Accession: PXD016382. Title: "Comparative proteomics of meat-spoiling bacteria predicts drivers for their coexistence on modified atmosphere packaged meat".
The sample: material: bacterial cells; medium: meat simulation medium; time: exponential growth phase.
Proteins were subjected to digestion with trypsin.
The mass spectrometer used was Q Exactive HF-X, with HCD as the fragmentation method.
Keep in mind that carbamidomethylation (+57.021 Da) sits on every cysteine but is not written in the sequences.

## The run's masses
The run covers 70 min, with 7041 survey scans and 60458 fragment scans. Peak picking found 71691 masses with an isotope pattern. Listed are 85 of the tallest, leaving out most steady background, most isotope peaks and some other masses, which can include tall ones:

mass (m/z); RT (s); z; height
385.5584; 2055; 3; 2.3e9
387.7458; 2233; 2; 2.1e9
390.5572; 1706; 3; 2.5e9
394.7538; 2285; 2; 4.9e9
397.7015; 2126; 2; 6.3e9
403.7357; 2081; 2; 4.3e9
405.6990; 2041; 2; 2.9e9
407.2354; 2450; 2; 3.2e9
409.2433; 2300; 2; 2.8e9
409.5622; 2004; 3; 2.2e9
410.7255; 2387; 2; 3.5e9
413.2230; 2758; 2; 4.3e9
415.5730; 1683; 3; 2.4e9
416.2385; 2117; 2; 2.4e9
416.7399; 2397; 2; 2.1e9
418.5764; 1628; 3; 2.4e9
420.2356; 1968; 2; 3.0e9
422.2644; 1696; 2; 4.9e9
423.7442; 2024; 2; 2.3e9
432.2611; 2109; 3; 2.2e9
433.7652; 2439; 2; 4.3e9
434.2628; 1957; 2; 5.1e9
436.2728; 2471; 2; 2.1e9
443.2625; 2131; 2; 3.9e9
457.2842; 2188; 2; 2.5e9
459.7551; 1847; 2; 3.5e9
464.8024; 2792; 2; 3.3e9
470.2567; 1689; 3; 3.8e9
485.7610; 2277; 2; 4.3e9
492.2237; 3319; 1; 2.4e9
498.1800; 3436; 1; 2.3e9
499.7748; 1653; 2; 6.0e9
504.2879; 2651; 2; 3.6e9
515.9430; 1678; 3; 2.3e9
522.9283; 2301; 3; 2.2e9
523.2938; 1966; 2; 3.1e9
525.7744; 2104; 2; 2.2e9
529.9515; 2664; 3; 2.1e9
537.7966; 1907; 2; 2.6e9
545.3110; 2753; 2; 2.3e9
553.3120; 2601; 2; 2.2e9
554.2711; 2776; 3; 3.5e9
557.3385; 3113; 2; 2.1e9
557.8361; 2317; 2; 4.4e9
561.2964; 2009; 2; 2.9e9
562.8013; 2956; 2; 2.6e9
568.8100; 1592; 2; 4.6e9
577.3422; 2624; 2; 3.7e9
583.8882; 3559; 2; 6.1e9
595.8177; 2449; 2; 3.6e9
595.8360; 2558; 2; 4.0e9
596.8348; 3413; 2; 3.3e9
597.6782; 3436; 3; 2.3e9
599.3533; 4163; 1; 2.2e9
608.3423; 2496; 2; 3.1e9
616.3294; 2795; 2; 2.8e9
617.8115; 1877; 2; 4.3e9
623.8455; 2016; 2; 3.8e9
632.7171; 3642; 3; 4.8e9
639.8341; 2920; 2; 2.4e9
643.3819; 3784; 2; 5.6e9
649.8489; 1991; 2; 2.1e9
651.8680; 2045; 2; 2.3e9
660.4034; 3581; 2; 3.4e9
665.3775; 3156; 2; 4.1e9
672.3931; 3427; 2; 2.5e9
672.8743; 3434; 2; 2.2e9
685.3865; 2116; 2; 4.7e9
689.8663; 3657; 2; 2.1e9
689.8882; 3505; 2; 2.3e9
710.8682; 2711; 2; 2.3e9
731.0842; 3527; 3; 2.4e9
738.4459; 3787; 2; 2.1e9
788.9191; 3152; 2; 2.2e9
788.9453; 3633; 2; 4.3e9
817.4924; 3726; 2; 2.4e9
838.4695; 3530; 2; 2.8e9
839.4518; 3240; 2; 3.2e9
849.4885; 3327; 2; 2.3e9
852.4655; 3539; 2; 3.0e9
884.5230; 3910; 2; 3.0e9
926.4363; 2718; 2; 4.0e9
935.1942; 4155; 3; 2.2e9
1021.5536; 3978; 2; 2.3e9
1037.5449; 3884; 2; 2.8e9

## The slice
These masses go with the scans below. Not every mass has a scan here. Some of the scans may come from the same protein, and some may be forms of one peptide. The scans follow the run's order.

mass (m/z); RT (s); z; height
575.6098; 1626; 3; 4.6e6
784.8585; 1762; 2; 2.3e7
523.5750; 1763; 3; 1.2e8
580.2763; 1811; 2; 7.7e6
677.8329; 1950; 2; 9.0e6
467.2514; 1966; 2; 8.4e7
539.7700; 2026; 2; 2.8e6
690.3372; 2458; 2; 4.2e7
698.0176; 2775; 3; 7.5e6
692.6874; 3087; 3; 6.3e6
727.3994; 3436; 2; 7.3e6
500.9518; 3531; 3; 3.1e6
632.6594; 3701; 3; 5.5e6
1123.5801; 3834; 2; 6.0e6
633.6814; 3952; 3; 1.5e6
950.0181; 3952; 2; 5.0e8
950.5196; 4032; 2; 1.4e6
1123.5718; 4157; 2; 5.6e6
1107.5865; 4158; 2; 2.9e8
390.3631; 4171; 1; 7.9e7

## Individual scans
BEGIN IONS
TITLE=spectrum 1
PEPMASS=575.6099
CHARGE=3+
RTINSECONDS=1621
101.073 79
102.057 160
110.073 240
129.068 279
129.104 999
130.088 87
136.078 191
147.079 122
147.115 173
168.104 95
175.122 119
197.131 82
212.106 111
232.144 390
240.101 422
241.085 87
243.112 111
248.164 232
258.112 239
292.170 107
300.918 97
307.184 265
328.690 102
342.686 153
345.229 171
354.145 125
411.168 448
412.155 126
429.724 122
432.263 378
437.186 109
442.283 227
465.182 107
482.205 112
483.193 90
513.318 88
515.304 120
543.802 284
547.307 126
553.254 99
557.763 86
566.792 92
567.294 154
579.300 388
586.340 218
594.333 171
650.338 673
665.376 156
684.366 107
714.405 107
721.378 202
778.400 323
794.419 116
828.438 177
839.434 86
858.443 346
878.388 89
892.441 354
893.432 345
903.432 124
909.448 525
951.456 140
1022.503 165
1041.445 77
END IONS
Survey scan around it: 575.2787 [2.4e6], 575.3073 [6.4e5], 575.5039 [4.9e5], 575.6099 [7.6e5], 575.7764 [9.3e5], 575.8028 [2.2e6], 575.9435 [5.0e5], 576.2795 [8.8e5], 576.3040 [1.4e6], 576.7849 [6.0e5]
Fragment matches:
147.115: y1
878.388: y7
1041.445: y8
547.307: b4
684.366: b5
342.686: b5++
553.254: b8++
129.104: y1-H2O
130.088: y1-NH3
101.073: imm Q
102.057: imm E
110.073: imm H
136.078: imm Y
Candidates, best first:
- RINYHYEESEQEK (fairly confident)
From: Uncharacterized protein (CNY62_04005, A0A1D2LZ16)
Apparently also in the isolation window: EQNGAAM(ox)SLGR (2+), giving y1 175.122, y2 232.144, b2 258.112, y3 345.229, y4 432.263, y5 579.300, y6 650.338, y7 721.378, y8 778.400, y9 892.441

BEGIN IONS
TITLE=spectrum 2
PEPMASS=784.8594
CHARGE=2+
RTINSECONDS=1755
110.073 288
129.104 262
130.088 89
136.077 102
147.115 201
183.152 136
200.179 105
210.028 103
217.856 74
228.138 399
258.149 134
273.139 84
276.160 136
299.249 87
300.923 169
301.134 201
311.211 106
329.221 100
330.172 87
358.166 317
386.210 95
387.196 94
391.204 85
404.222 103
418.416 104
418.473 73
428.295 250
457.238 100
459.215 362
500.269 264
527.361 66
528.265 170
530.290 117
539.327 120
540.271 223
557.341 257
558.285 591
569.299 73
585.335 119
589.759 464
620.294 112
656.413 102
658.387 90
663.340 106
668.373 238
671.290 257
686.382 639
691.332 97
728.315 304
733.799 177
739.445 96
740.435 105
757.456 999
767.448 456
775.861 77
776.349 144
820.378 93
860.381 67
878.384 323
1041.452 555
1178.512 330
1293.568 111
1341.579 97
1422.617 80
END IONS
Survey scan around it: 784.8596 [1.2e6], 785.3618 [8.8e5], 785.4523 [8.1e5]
Compared with scan 1, the neutral mass is about 156.10 Da lighter. The peaks in common include scan 1's y1, y7 and y8. Shifted by that mass: that scan's b4 to 391.204 (b3 here), b5 to 528.265 (b4 here).
Fragment matches:
147.115: y1
276.160: y2
404.222: y3
620.294: y5
878.384: y7
1041.452: y8
1178.512: y9
589.759: y9++
1341.579: y10
671.290: y10++
728.315: y11++
228.138: b2
391.204: b3
528.265: b4
691.332: b5
820.378: b6
1293.568: b10
129.104: y1-H2O
130.088: y1-NH3
258.149: y2-H2O
386.210: y3-H2O
387.196: y3-NH3
860.381: y7-H2O
500.269: a4
775.861: p-H2O++
776.349: p-NH3++
110.073: imm H
136.077: imm Y
Candidates, best first:
- INYHYEESEQEK (confident)
From: Uncharacterized protein (CNY62_04005, A0A1D2LZ16)

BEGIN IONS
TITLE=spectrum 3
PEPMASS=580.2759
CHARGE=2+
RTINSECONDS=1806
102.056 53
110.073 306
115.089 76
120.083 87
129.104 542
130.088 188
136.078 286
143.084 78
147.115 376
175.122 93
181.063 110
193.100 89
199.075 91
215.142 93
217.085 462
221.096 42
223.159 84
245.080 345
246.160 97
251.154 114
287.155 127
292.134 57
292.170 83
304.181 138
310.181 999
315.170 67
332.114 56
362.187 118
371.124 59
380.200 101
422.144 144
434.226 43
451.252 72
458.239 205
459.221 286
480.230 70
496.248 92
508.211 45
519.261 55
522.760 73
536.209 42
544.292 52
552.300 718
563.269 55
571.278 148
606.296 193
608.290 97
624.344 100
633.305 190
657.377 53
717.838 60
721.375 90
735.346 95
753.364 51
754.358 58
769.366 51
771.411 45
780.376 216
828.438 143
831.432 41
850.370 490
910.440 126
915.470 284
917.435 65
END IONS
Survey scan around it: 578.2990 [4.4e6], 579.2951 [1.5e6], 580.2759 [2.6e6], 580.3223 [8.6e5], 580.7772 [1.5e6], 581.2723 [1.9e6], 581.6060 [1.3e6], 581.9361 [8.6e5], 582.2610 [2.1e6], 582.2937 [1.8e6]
Fragment matches:
147.115: y1
310.181: y2
496.248: y4
624.344: y5
771.411: y6
828.438: y7
915.470: y8
458.239: y8++
522.760: y9++
245.080: b2
332.114: b3
536.209: b5
735.346: b7
850.370: b8
129.104: y1-H2O
130.088: y1-NH3
292.170: y2-H2O
371.124: b4-H2O
217.085: a2
508.211: a5
292.134: int. SGF
315.170: int. KAD
102.056: imm E
120.083: imm F
136.078: imm Y
Candidates, best first:
- DESGFKADYK (confident)
From: Uncharacterized protein (CNY62_04005, A0A1D2LZ16)

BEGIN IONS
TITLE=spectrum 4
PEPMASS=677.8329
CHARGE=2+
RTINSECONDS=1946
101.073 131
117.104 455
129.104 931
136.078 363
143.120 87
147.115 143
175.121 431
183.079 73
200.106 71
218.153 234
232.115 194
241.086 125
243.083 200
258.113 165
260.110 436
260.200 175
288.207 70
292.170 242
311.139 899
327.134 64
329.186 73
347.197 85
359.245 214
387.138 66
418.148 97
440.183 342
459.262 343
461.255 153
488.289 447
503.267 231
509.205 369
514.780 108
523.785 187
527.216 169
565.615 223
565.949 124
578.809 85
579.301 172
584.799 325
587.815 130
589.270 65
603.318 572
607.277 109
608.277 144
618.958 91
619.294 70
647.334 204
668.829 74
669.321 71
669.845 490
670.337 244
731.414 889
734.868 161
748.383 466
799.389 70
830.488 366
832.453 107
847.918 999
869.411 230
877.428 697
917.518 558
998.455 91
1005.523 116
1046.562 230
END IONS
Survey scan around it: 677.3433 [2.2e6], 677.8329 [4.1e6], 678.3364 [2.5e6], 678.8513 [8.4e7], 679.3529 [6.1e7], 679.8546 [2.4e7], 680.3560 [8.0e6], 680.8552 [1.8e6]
Fragment matches:
175.121: y1
461.255: y4
647.334: y5
748.383: y6
877.428: y7
1005.523: y8
503.267: y8++
584.799: y9++
607.277: b5
589.270: b5-H2O
668.829: p-H2O++
669.321: p-NH3++
136.078: imm Y
Candidates, best first:
- ADYKETWANTR (confident)
From: Uncharacterized protein (CNY62_04005, A0A1D2LZ16)

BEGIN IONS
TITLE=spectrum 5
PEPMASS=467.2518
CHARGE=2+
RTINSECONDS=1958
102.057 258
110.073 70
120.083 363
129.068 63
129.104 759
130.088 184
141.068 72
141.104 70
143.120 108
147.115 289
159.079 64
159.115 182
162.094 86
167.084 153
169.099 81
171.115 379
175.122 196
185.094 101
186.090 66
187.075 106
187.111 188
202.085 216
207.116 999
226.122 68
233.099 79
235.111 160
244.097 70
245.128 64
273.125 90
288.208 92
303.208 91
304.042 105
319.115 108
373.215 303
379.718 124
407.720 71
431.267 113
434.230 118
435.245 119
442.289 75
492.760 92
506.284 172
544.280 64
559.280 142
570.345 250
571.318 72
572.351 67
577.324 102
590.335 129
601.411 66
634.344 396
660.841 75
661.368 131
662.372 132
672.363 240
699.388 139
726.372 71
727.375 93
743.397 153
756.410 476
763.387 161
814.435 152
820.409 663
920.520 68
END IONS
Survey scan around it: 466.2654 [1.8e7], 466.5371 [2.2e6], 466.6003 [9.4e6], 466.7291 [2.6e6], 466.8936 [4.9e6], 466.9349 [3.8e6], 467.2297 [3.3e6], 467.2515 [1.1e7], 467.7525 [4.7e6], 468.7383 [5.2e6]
Fragment matches:
175.122: y1
288.208: y2
435.245: y3
506.284: y4
577.324: y5
634.344: y6
763.387: y7
820.409: y8
171.115: b2
570.345: y6-CH4SO
699.388: y7-CH4SO
756.410: y8-CH4SO
143.120: a2
244.097: int. GEG
102.057: imm E
Candidates, best first:
- IGEGAAM(ox)LR (fairly confident)
- IGEGASMLR (doubtful)
From: Pyridoxal 5'-phosphate synthase subunit PdxS (pdxS, A0A1D2KR74)

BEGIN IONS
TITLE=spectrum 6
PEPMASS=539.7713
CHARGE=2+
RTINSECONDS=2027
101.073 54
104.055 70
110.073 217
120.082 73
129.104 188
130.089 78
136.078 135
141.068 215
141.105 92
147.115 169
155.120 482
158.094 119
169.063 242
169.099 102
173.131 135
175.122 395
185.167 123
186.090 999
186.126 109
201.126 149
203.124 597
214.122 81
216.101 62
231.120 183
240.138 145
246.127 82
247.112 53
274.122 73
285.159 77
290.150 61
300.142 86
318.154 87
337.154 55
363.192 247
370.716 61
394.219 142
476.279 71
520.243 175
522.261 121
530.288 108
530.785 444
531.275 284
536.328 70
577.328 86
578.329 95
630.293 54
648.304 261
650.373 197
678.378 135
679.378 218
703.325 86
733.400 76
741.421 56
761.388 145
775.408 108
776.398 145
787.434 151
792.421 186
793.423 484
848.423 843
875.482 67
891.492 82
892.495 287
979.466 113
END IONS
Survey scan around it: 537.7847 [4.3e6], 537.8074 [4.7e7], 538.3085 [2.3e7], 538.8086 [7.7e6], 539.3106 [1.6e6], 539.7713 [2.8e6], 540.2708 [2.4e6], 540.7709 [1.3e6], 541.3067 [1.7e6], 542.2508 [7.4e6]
Fragment matches:
175.122: y1
290.150: y2
520.243: y4
648.304: y5
761.388: y6
848.423: y7
979.466: y8
231.120: b2
318.154: b3
158.094: y1-NH3
630.293: y5-H2O
300.142: b3-H2O
203.124: a2
101.073: imm Q
104.055: imm M
Candidates, best first:
- VMSLQTEDR (confident)
From: Pyridoxal 5'-phosphate synthase subunit PdxS (pdxS, A0A1D2KR74)

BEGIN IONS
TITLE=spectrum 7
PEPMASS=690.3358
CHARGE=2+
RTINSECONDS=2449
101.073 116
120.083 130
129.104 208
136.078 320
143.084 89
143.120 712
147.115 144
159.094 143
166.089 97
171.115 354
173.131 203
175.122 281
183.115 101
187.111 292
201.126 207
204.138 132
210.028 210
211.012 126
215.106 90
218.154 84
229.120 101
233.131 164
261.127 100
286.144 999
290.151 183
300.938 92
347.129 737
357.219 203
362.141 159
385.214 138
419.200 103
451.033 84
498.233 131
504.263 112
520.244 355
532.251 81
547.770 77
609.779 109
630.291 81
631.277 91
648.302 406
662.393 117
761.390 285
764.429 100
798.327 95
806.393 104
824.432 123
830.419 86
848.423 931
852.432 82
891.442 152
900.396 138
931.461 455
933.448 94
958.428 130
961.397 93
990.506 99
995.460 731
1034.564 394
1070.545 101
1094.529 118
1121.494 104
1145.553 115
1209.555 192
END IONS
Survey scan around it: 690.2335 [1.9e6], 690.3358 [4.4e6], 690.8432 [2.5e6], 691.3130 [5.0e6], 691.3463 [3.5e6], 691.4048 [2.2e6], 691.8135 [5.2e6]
Compared with scan 6, the neutral mass is about 301.13 Da heavier. The peaks in common include that scan's y1, y2, y4, y5, y6 and y7. Shifted by that mass: that scan's b2 to 532.251 (b5 here).
Fragment matches:
175.122: y1
290.151: y2
520.244: y4
648.302: y5
761.390: y6
848.423: y7
995.460: y8
498.233: y8++
1094.529: y9
547.770: y9++
1209.555: y10
171.115: b2
286.144: b3
385.214: b4
532.251: b5
630.291: y5-H2O
631.277: y5-NH3
830.419: y7-H2O
931.461: y8-CH4SO
1145.553: y10-CH4SO
143.120: a2
357.219: a4
173.131: int. SL-CO
183.115: int. SL-H2O
187.111: int. DV-CO
201.126: int. SL
215.106: int. DV
229.120: int. ID
362.141: int. DVM(ox)
101.073: imm Q
Candidates, best first:
- GIDVM(ox)SLQTEDR (confident)
From: Pyridoxal 5'-phosphate synthase subunit PdxS (pdxS, A0A1D2KR74)

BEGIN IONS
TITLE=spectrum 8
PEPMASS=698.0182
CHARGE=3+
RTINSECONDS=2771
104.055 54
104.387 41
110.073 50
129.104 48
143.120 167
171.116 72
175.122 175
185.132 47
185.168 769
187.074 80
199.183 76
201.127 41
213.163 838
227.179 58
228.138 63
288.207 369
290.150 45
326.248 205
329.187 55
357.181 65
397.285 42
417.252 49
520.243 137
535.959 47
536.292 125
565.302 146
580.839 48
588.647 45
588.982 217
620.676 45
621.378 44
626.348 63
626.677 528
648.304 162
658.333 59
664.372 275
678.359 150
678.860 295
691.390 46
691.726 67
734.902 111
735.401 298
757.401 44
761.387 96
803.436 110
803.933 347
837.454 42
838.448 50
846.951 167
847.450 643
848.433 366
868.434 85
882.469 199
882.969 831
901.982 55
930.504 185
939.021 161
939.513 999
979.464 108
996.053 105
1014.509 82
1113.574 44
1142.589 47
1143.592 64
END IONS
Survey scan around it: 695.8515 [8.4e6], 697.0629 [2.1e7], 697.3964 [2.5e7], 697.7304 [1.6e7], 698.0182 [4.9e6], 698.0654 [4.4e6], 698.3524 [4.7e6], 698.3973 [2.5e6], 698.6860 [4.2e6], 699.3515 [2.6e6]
Against scan 7, the neutral mass is about 712.38 Da heavier. Recurring here: scan 7's b2, y1, y2, y4, y5, y6 and y7.
Fragment matches:
175.122: y1
290.150: y2
520.243: y4
648.304: y5
761.387: y6
848.433: y7
979.464: y8
868.434: y15++
171.116: b2
228.138: b3
357.181: b4
1014.509: b10
1113.574: b11
143.120: a2
329.187: a4
104.055: imm M
Candidates, best first:
- GLGEPM(ox)KGIDVMSLQTEDR (fairly confident)
From: Pyridoxal 5'-phosphate synthase subunit PdxS (pdxS, A0A1D2KR74)

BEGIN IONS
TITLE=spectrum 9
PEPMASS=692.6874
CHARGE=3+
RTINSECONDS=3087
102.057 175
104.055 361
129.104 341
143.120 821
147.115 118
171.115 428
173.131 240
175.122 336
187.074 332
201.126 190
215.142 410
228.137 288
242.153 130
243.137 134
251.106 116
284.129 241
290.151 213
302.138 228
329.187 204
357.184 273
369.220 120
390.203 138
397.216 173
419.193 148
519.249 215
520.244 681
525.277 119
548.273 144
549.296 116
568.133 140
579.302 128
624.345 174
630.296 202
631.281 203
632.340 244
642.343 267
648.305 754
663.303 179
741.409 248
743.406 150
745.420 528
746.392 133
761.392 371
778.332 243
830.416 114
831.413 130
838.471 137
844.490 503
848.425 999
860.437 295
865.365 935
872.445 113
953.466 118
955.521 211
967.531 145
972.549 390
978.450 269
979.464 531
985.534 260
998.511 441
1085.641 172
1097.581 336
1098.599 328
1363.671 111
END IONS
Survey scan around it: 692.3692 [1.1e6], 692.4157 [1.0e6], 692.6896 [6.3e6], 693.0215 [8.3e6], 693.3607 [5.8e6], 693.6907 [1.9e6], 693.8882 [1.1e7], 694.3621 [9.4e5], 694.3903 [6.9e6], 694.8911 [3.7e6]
Against scan 8, the neutral mass is about 15.99 Da lighter. Recurring here: that scan's b4, y1, y2, y4, y5, y6, y7 and y8. Moved by the same mass, divided by the ion's charge: that scan's b10 to 998.511, b11 to 1097.581, y15++ to 860.437.
Fragment matches:
175.122: y1
290.151: y2
419.193: y3
520.244: y4
648.305: y5
761.392: y6
848.425: y7
979.464: y8
1363.671: y12
746.392: y13++
860.437: y15++
953.466: y17++
171.115: b2
228.137: b3
357.184: b4
998.511: b10
1097.581: b11
549.296: b11++
630.296: y5-H2O
631.281: y5-NH3
830.416: y7-H2O
143.120: a2
329.187: a4
173.131: int. SL-CO
187.074: int. GE
201.126: int. SL
242.153: int. LQ
284.129: int. GEP
397.216: int. LGEP
102.057: imm E
104.055: imm M
Candidates, best first:
- GLGEPMKGIDVMSLQTEDR (confident)
From: Pyridoxal 5'-phosphate synthase subunit PdxS (pdxS, A0A1D2KR74)

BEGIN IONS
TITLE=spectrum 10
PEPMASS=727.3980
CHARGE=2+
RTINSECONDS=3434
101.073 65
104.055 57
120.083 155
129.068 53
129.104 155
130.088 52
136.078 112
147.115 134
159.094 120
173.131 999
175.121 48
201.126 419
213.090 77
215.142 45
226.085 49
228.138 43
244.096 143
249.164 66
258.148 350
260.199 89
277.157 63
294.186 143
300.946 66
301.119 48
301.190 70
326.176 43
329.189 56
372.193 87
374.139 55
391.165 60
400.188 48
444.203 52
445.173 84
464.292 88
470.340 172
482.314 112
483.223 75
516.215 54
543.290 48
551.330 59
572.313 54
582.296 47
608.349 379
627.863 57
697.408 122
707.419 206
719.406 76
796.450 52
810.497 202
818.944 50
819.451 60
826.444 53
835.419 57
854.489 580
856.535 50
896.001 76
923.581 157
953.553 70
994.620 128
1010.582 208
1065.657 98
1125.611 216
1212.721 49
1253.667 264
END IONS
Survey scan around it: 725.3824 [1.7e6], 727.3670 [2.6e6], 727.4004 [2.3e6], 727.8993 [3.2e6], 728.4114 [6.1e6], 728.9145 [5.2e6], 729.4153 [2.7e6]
Fragment matches:
147.115: y1
294.186: y2
464.292: y4
551.330: y5
608.349: y6
707.419: y7
854.489: y8
953.553: y9
1010.582: y10
1125.611: y11
1253.667: y13
201.126: b2
258.148: b3
329.189: b4
129.104: y1-H2O
130.088: y1-NH3
277.157: y2-NH3
483.223: b6-H2O
582.296: b7-H2O
173.131: a2
301.190: a4
101.073: int. GA-CO
129.068: int. GA
244.096: int. GAD
301.119: int. GADG
120.083: imm F
Candidates, best first:
- SLGADGVFVGSGIFK (confident)
From: Pyridoxal 5'-phosphate synthase subunit PdxS (pdxS, A0A1D2KR74)

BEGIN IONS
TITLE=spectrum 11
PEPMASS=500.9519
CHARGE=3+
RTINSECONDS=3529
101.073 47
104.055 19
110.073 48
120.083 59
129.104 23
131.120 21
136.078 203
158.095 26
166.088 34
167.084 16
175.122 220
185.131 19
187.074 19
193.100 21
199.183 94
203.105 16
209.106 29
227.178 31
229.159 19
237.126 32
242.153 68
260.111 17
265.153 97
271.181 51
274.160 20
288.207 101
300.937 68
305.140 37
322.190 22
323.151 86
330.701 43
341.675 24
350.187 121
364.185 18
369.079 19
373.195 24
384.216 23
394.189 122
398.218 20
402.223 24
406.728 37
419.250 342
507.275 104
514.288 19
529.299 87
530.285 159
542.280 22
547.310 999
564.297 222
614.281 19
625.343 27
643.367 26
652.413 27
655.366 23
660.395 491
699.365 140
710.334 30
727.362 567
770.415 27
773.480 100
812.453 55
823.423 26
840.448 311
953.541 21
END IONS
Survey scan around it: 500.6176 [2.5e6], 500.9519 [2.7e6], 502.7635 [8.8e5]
Fragment matches:
175.122: y1
288.207: y2
419.250: y3
547.310: y4
274.160: y4++
660.395: y5
330.701: y5++
773.480: y6
323.151: b3
394.189: b4
507.275: b5
564.297: b6
727.362: b7
364.185: b7++
840.448: b8
953.541: b9
271.181: y2-NH3
402.223: y3-NH3
529.299: y4-H2O
530.285: y4-NH3
643.367: y5-NH3
322.190: y5-NH3++
305.140: b3-H2O
710.334: b7-NH3
823.423: b8-NH3
158.095: a2
699.365: a7
812.453: a8
185.131: int. AL
199.183: int. LI-CO
209.106: int. AH
227.178: int. LI
242.153: int. IQ
260.111: int. QM
373.195: int. IQM
101.073: imm Q
104.055: imm M
110.073: imm H
136.078: imm Y
Candidates, best first:
- NAHALGYLIQMLR isolated at M+1 (confident)
From: Cysteine hydrolase (CNY62_12760, A0A1D2L5H9)

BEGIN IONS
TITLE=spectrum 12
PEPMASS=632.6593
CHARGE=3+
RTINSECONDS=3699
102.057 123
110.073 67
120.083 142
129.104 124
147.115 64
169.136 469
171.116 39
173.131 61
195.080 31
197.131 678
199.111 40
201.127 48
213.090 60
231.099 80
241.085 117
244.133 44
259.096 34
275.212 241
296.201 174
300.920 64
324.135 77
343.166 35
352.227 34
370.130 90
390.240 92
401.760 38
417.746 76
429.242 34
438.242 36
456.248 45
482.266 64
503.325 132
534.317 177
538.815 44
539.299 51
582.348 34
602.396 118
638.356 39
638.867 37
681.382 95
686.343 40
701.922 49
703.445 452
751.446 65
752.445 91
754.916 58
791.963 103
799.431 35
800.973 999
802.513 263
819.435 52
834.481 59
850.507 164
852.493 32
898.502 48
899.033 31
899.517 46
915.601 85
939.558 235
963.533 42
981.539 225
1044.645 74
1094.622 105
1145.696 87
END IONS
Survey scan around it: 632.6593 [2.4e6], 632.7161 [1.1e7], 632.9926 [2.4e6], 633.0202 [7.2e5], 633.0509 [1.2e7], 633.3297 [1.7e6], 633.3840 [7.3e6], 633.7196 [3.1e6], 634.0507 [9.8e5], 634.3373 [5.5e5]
Fragment matches: no ion series assigned
Candidates, best first: unidentified

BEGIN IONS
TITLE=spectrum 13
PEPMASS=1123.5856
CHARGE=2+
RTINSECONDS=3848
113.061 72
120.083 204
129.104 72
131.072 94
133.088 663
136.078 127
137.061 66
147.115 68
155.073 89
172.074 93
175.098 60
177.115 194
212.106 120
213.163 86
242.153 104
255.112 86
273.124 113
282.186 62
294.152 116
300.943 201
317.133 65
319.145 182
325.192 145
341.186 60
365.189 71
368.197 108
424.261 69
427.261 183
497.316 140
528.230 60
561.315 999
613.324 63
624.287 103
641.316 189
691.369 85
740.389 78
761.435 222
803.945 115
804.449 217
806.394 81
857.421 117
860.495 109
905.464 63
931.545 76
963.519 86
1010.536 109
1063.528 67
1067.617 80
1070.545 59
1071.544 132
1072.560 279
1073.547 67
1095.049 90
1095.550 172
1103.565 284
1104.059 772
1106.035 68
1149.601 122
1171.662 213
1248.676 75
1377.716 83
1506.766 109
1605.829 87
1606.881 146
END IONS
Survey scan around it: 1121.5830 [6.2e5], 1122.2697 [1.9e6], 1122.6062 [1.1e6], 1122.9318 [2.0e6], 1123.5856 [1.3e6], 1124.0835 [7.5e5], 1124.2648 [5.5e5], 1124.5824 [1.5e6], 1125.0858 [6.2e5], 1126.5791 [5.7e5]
Fragment matches:
147.115: y1
365.189: y3
561.315: y5
761.435: y7
860.495: y8
931.545: y9
1149.601: y11
1248.676: y12
1377.716: y13
1506.766: y14
1605.829: y15
317.133: b3
528.230: b5
641.316: b6
740.389: b7
129.104: y1-H2O
497.316: y5-CH4SO
624.287: b6-NH3
613.324: a6
242.153: int. AAV
325.192: int. PNI
424.261: int. PNIV
Candidates, best first:
- MANPNIVEEVM(ox)AAVSIPVM(ox)AK (confident)
From: Pyridoxal 5'-phosphate synthase subunit PdxS (pdxS, A0A1D2KR74)

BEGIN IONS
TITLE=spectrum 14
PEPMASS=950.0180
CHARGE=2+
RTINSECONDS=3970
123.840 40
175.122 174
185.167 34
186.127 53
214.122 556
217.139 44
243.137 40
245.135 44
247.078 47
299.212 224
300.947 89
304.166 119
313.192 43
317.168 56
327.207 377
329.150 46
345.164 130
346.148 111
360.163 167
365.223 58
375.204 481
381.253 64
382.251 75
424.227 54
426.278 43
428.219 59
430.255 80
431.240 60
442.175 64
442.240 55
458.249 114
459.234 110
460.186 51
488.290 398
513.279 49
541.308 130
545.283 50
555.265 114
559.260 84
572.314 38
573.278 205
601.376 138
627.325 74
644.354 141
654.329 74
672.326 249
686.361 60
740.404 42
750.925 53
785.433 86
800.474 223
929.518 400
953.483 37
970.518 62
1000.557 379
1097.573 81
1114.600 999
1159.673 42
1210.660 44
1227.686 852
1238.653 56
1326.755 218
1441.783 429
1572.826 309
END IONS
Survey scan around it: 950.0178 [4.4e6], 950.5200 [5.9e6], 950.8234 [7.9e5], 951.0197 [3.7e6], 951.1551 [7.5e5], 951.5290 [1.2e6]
Fragment matches:
175.122: y1
304.166: y2
375.204: y3
488.290: y4
601.376: y5
800.474: y7
929.518: y8
1000.557: y9
1114.600: y10
1227.686: y11
1326.755: y12
1441.783: y13
1572.826: y14
214.122: b3
327.207: b4
458.249: b5
573.278: b6
785.433: b8
970.518: b10
1097.573: y10-NH3
1210.660: y11-NH3
555.265: b6-H2O
953.483: b10-NH3
186.127: a3
299.212: a4
430.255: a5
545.283: a6
217.139: int. IM-CO
245.135: int. IM
247.078: int. MD
313.192: int. QAI
329.150: int. AEQ
346.148: int. MDV
360.163: int. IMD
426.278: int. QAII
428.219: int. INAE
459.234: int. VIMD
Candidates, best first:
- GGVIMDVINAEQAIIAER (confident)
From: Pyridoxal 5'-phosphate synthase subunit PdxS (pdxS, A0A1D2KR74)

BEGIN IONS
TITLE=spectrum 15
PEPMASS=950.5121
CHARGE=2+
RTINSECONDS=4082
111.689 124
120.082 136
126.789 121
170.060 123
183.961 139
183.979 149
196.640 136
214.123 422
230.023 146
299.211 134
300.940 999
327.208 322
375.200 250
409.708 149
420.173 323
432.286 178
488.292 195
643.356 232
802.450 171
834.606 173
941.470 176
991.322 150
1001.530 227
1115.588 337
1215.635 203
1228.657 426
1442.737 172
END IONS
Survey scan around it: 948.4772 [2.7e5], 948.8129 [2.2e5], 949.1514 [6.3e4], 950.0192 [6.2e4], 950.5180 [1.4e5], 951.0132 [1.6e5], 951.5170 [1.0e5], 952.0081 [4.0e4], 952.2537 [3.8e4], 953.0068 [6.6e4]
Relative to scan 14, the neutral mass is about 0.99 Da heavier. Recurring here: that scan's b3, b4, y3 and y4. Moved by the same mass: that scan's y9 to 1001.530, y10 to 1115.588, y11 to 1228.657.
Fragment matches:
375.200: y3
488.292: y4
1001.530: y9
1115.588: y10
1228.657: y11
1442.737: y13
214.123: b3
327.208: b4
299.211: a4
Candidates, best first:
- GGVIMDVINAEQ(deam)AIIAER (leaning)
- GGVIMDVIN(deam)AEQAIIAER (doubtful)
From: Pyridoxal 5'-phosphate synthase subunit PdxS (pdxS, A0A1D2KR74)

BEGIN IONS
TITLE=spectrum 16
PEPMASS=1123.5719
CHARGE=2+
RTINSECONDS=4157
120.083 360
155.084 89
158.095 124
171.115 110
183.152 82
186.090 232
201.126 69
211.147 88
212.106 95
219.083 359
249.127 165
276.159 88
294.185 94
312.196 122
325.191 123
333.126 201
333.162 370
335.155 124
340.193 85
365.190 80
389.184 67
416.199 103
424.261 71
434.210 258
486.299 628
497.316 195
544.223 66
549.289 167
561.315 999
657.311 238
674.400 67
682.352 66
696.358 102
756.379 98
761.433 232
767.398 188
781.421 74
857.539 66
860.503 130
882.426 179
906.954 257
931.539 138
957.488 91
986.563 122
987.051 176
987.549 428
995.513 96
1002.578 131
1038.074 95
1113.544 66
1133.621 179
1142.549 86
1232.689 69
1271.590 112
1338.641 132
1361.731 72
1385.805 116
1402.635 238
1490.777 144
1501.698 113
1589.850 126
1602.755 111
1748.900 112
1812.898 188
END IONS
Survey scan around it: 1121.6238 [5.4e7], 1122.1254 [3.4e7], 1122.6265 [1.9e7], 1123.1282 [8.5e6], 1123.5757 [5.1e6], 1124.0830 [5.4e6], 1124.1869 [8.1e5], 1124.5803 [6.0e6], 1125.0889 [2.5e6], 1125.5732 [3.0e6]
The same precursor as scan 13, but 5 min later. A modification may sit on another residue here, which would move the fragments between the two sites. Recurring here: that scan's y3, y5, y7, y8 and y9.
Fragment matches:
365.190: y3
561.315: y5
674.400: y6
761.433: y7
860.503: y8
931.539: y9
1002.578: y10
1133.621: y11
1232.689: y12
1361.731: y13
1490.777: y14
1589.850: y15
219.083: b2
333.126: b3
544.223: b5
657.311: b6
756.379: b7
1113.544: b10
201.126: y2-NH3
497.316: y5-CH4SO
155.084: b2-CH4SO
325.191: int. PNI
424.261: int. PNIV
682.352: int. PNIVEE
Candidates, best first:
- M(ox)ANPNIVEEVMAAVSIPVM(ox)AK (fairly confident)
From: Pyridoxal 5'-phosphate synthase subunit PdxS (pdxS, A0A1D2KR74)

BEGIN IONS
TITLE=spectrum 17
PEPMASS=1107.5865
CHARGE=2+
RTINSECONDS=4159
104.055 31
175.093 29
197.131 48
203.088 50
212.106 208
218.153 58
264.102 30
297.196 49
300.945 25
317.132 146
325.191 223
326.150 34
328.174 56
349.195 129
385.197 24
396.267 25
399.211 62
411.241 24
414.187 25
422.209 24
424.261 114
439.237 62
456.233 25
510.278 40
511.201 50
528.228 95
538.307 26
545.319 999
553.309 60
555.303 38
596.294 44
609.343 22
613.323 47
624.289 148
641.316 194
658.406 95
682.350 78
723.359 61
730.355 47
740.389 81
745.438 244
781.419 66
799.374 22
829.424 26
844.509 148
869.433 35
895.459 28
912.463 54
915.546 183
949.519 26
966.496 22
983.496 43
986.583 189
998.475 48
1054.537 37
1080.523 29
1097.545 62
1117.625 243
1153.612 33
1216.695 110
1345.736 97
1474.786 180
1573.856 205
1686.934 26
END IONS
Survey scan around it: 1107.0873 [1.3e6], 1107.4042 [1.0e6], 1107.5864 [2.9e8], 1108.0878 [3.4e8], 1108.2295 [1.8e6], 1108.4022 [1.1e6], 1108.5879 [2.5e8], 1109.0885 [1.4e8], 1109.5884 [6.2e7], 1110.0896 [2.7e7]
Compared with scan 13, the neutral mass is about 32.00 Da lighter. Recurring here: that scan's b3, b5, b6 and b7. Shifted by that mass: scan 13's y11 to 1117.625, y12 to 1216.695, y13 to 1345.736, y14 to 1474.786, y15 to 1573.856.
Fragment matches:
218.153: y2
349.195: y3
545.319: y5
658.406: y6
745.438: y7
844.509: y8
915.546: y9
986.583: y10
1117.625: y11
1216.695: y12
1345.736: y13
1474.786: y14
1573.856: y15
1686.934: y16
949.519: y18++
203.088: b2
317.132: b3
414.187: b4
528.228: b5
641.316: b6
740.389: b7
869.433: b8
998.475: b9
1097.545: b10
511.201: b5-NH3
624.289: b6-NH3
723.359: b7-NH3
1080.523: b10-NH3
175.093: a2
613.323: a6
197.131: int. PV
212.106: int. NP
325.191: int. PNI
326.150: int. NPN
328.174: int. PVM
399.211: int. PVMA
424.261: int. PNIV
439.237: int. NPNI
553.309: int. PNIVE
682.350: int. PNIVEE
104.055: imm M
Candidates, best first:
- MANPNIVEEVMAAVSIPVMAK (confident)
From: Pyridoxal 5'-phosphate synthase subunit PdxS (pdxS, A0A1D2KR74)

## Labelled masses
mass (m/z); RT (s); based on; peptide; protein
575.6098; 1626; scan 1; RINYHYEESEQEK; Uncharacterized protein (A0A1D2LZ16)
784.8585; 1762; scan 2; INYHYEESEQEK; Uncharacterized protein (A0A1D2LZ16)
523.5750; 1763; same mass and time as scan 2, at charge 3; INYHYEESEQEK; Uncharacterized protein (A0A1D2LZ16)
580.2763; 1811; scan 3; DESGFKADYK; Uncharacterized protein (A0A1D2LZ16)
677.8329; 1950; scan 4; ADYKETWANTR; Uncharacterized protein (A0A1D2LZ16)
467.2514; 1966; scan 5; IGEGAAM(ox)LR; pdxS
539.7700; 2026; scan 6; VMSLQTEDR; pdxS
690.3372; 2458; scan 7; GIDVM(ox)SLQTEDR; pdxS
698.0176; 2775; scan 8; GLGEPM(ox)KGIDVMSLQTEDR; pdxS
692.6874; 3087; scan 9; GLGEPMKGIDVMSLQTEDR; pdxS
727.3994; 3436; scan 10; SLGADGVFVGSGIFK; pdxS
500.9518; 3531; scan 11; NAHALGYLIQMLR isolated at M+1; Cysteine hydrolase (A0A1D2L5H9)
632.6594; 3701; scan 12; unknown; -
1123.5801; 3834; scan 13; MANPNIVEEVM(ox)AAVSIPVM(ox)AK; pdxS
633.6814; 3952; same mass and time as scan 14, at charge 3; GGVIMDVINAEQAIIAER; pdxS
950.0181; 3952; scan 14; GGVIMDVINAEQAIIAER; pdxS
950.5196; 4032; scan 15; GGVIMDVINAEQ(deam)AIIAER (site uncertain); pdxS
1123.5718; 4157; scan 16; M(ox)ANPNIVEEVMAAVSIPVM(ox)AK; pdxS
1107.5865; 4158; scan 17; MANPNIVEEVMAAVSIPVMAK; pdxS
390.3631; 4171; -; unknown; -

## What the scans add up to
- Scans 1, 2, 3 and 4: 4 peptides of Uncharacterized protein (CNY62_04005, A0A1D2LZ16). These scans cover residues 26-38 and 93-109 of its 156 residues.
- Scans 5, 6, 7, 8, 9, 10, 13, 14, 15, 16 and 17: 7 peptides of Pyridoxal 5'-phosphate synthase subunit PdxS (pdxS, A0A1D2KR74). These scans cover residues 20-37, 62-82, 140-148, 227-241 and 271-289 of its 295 residues.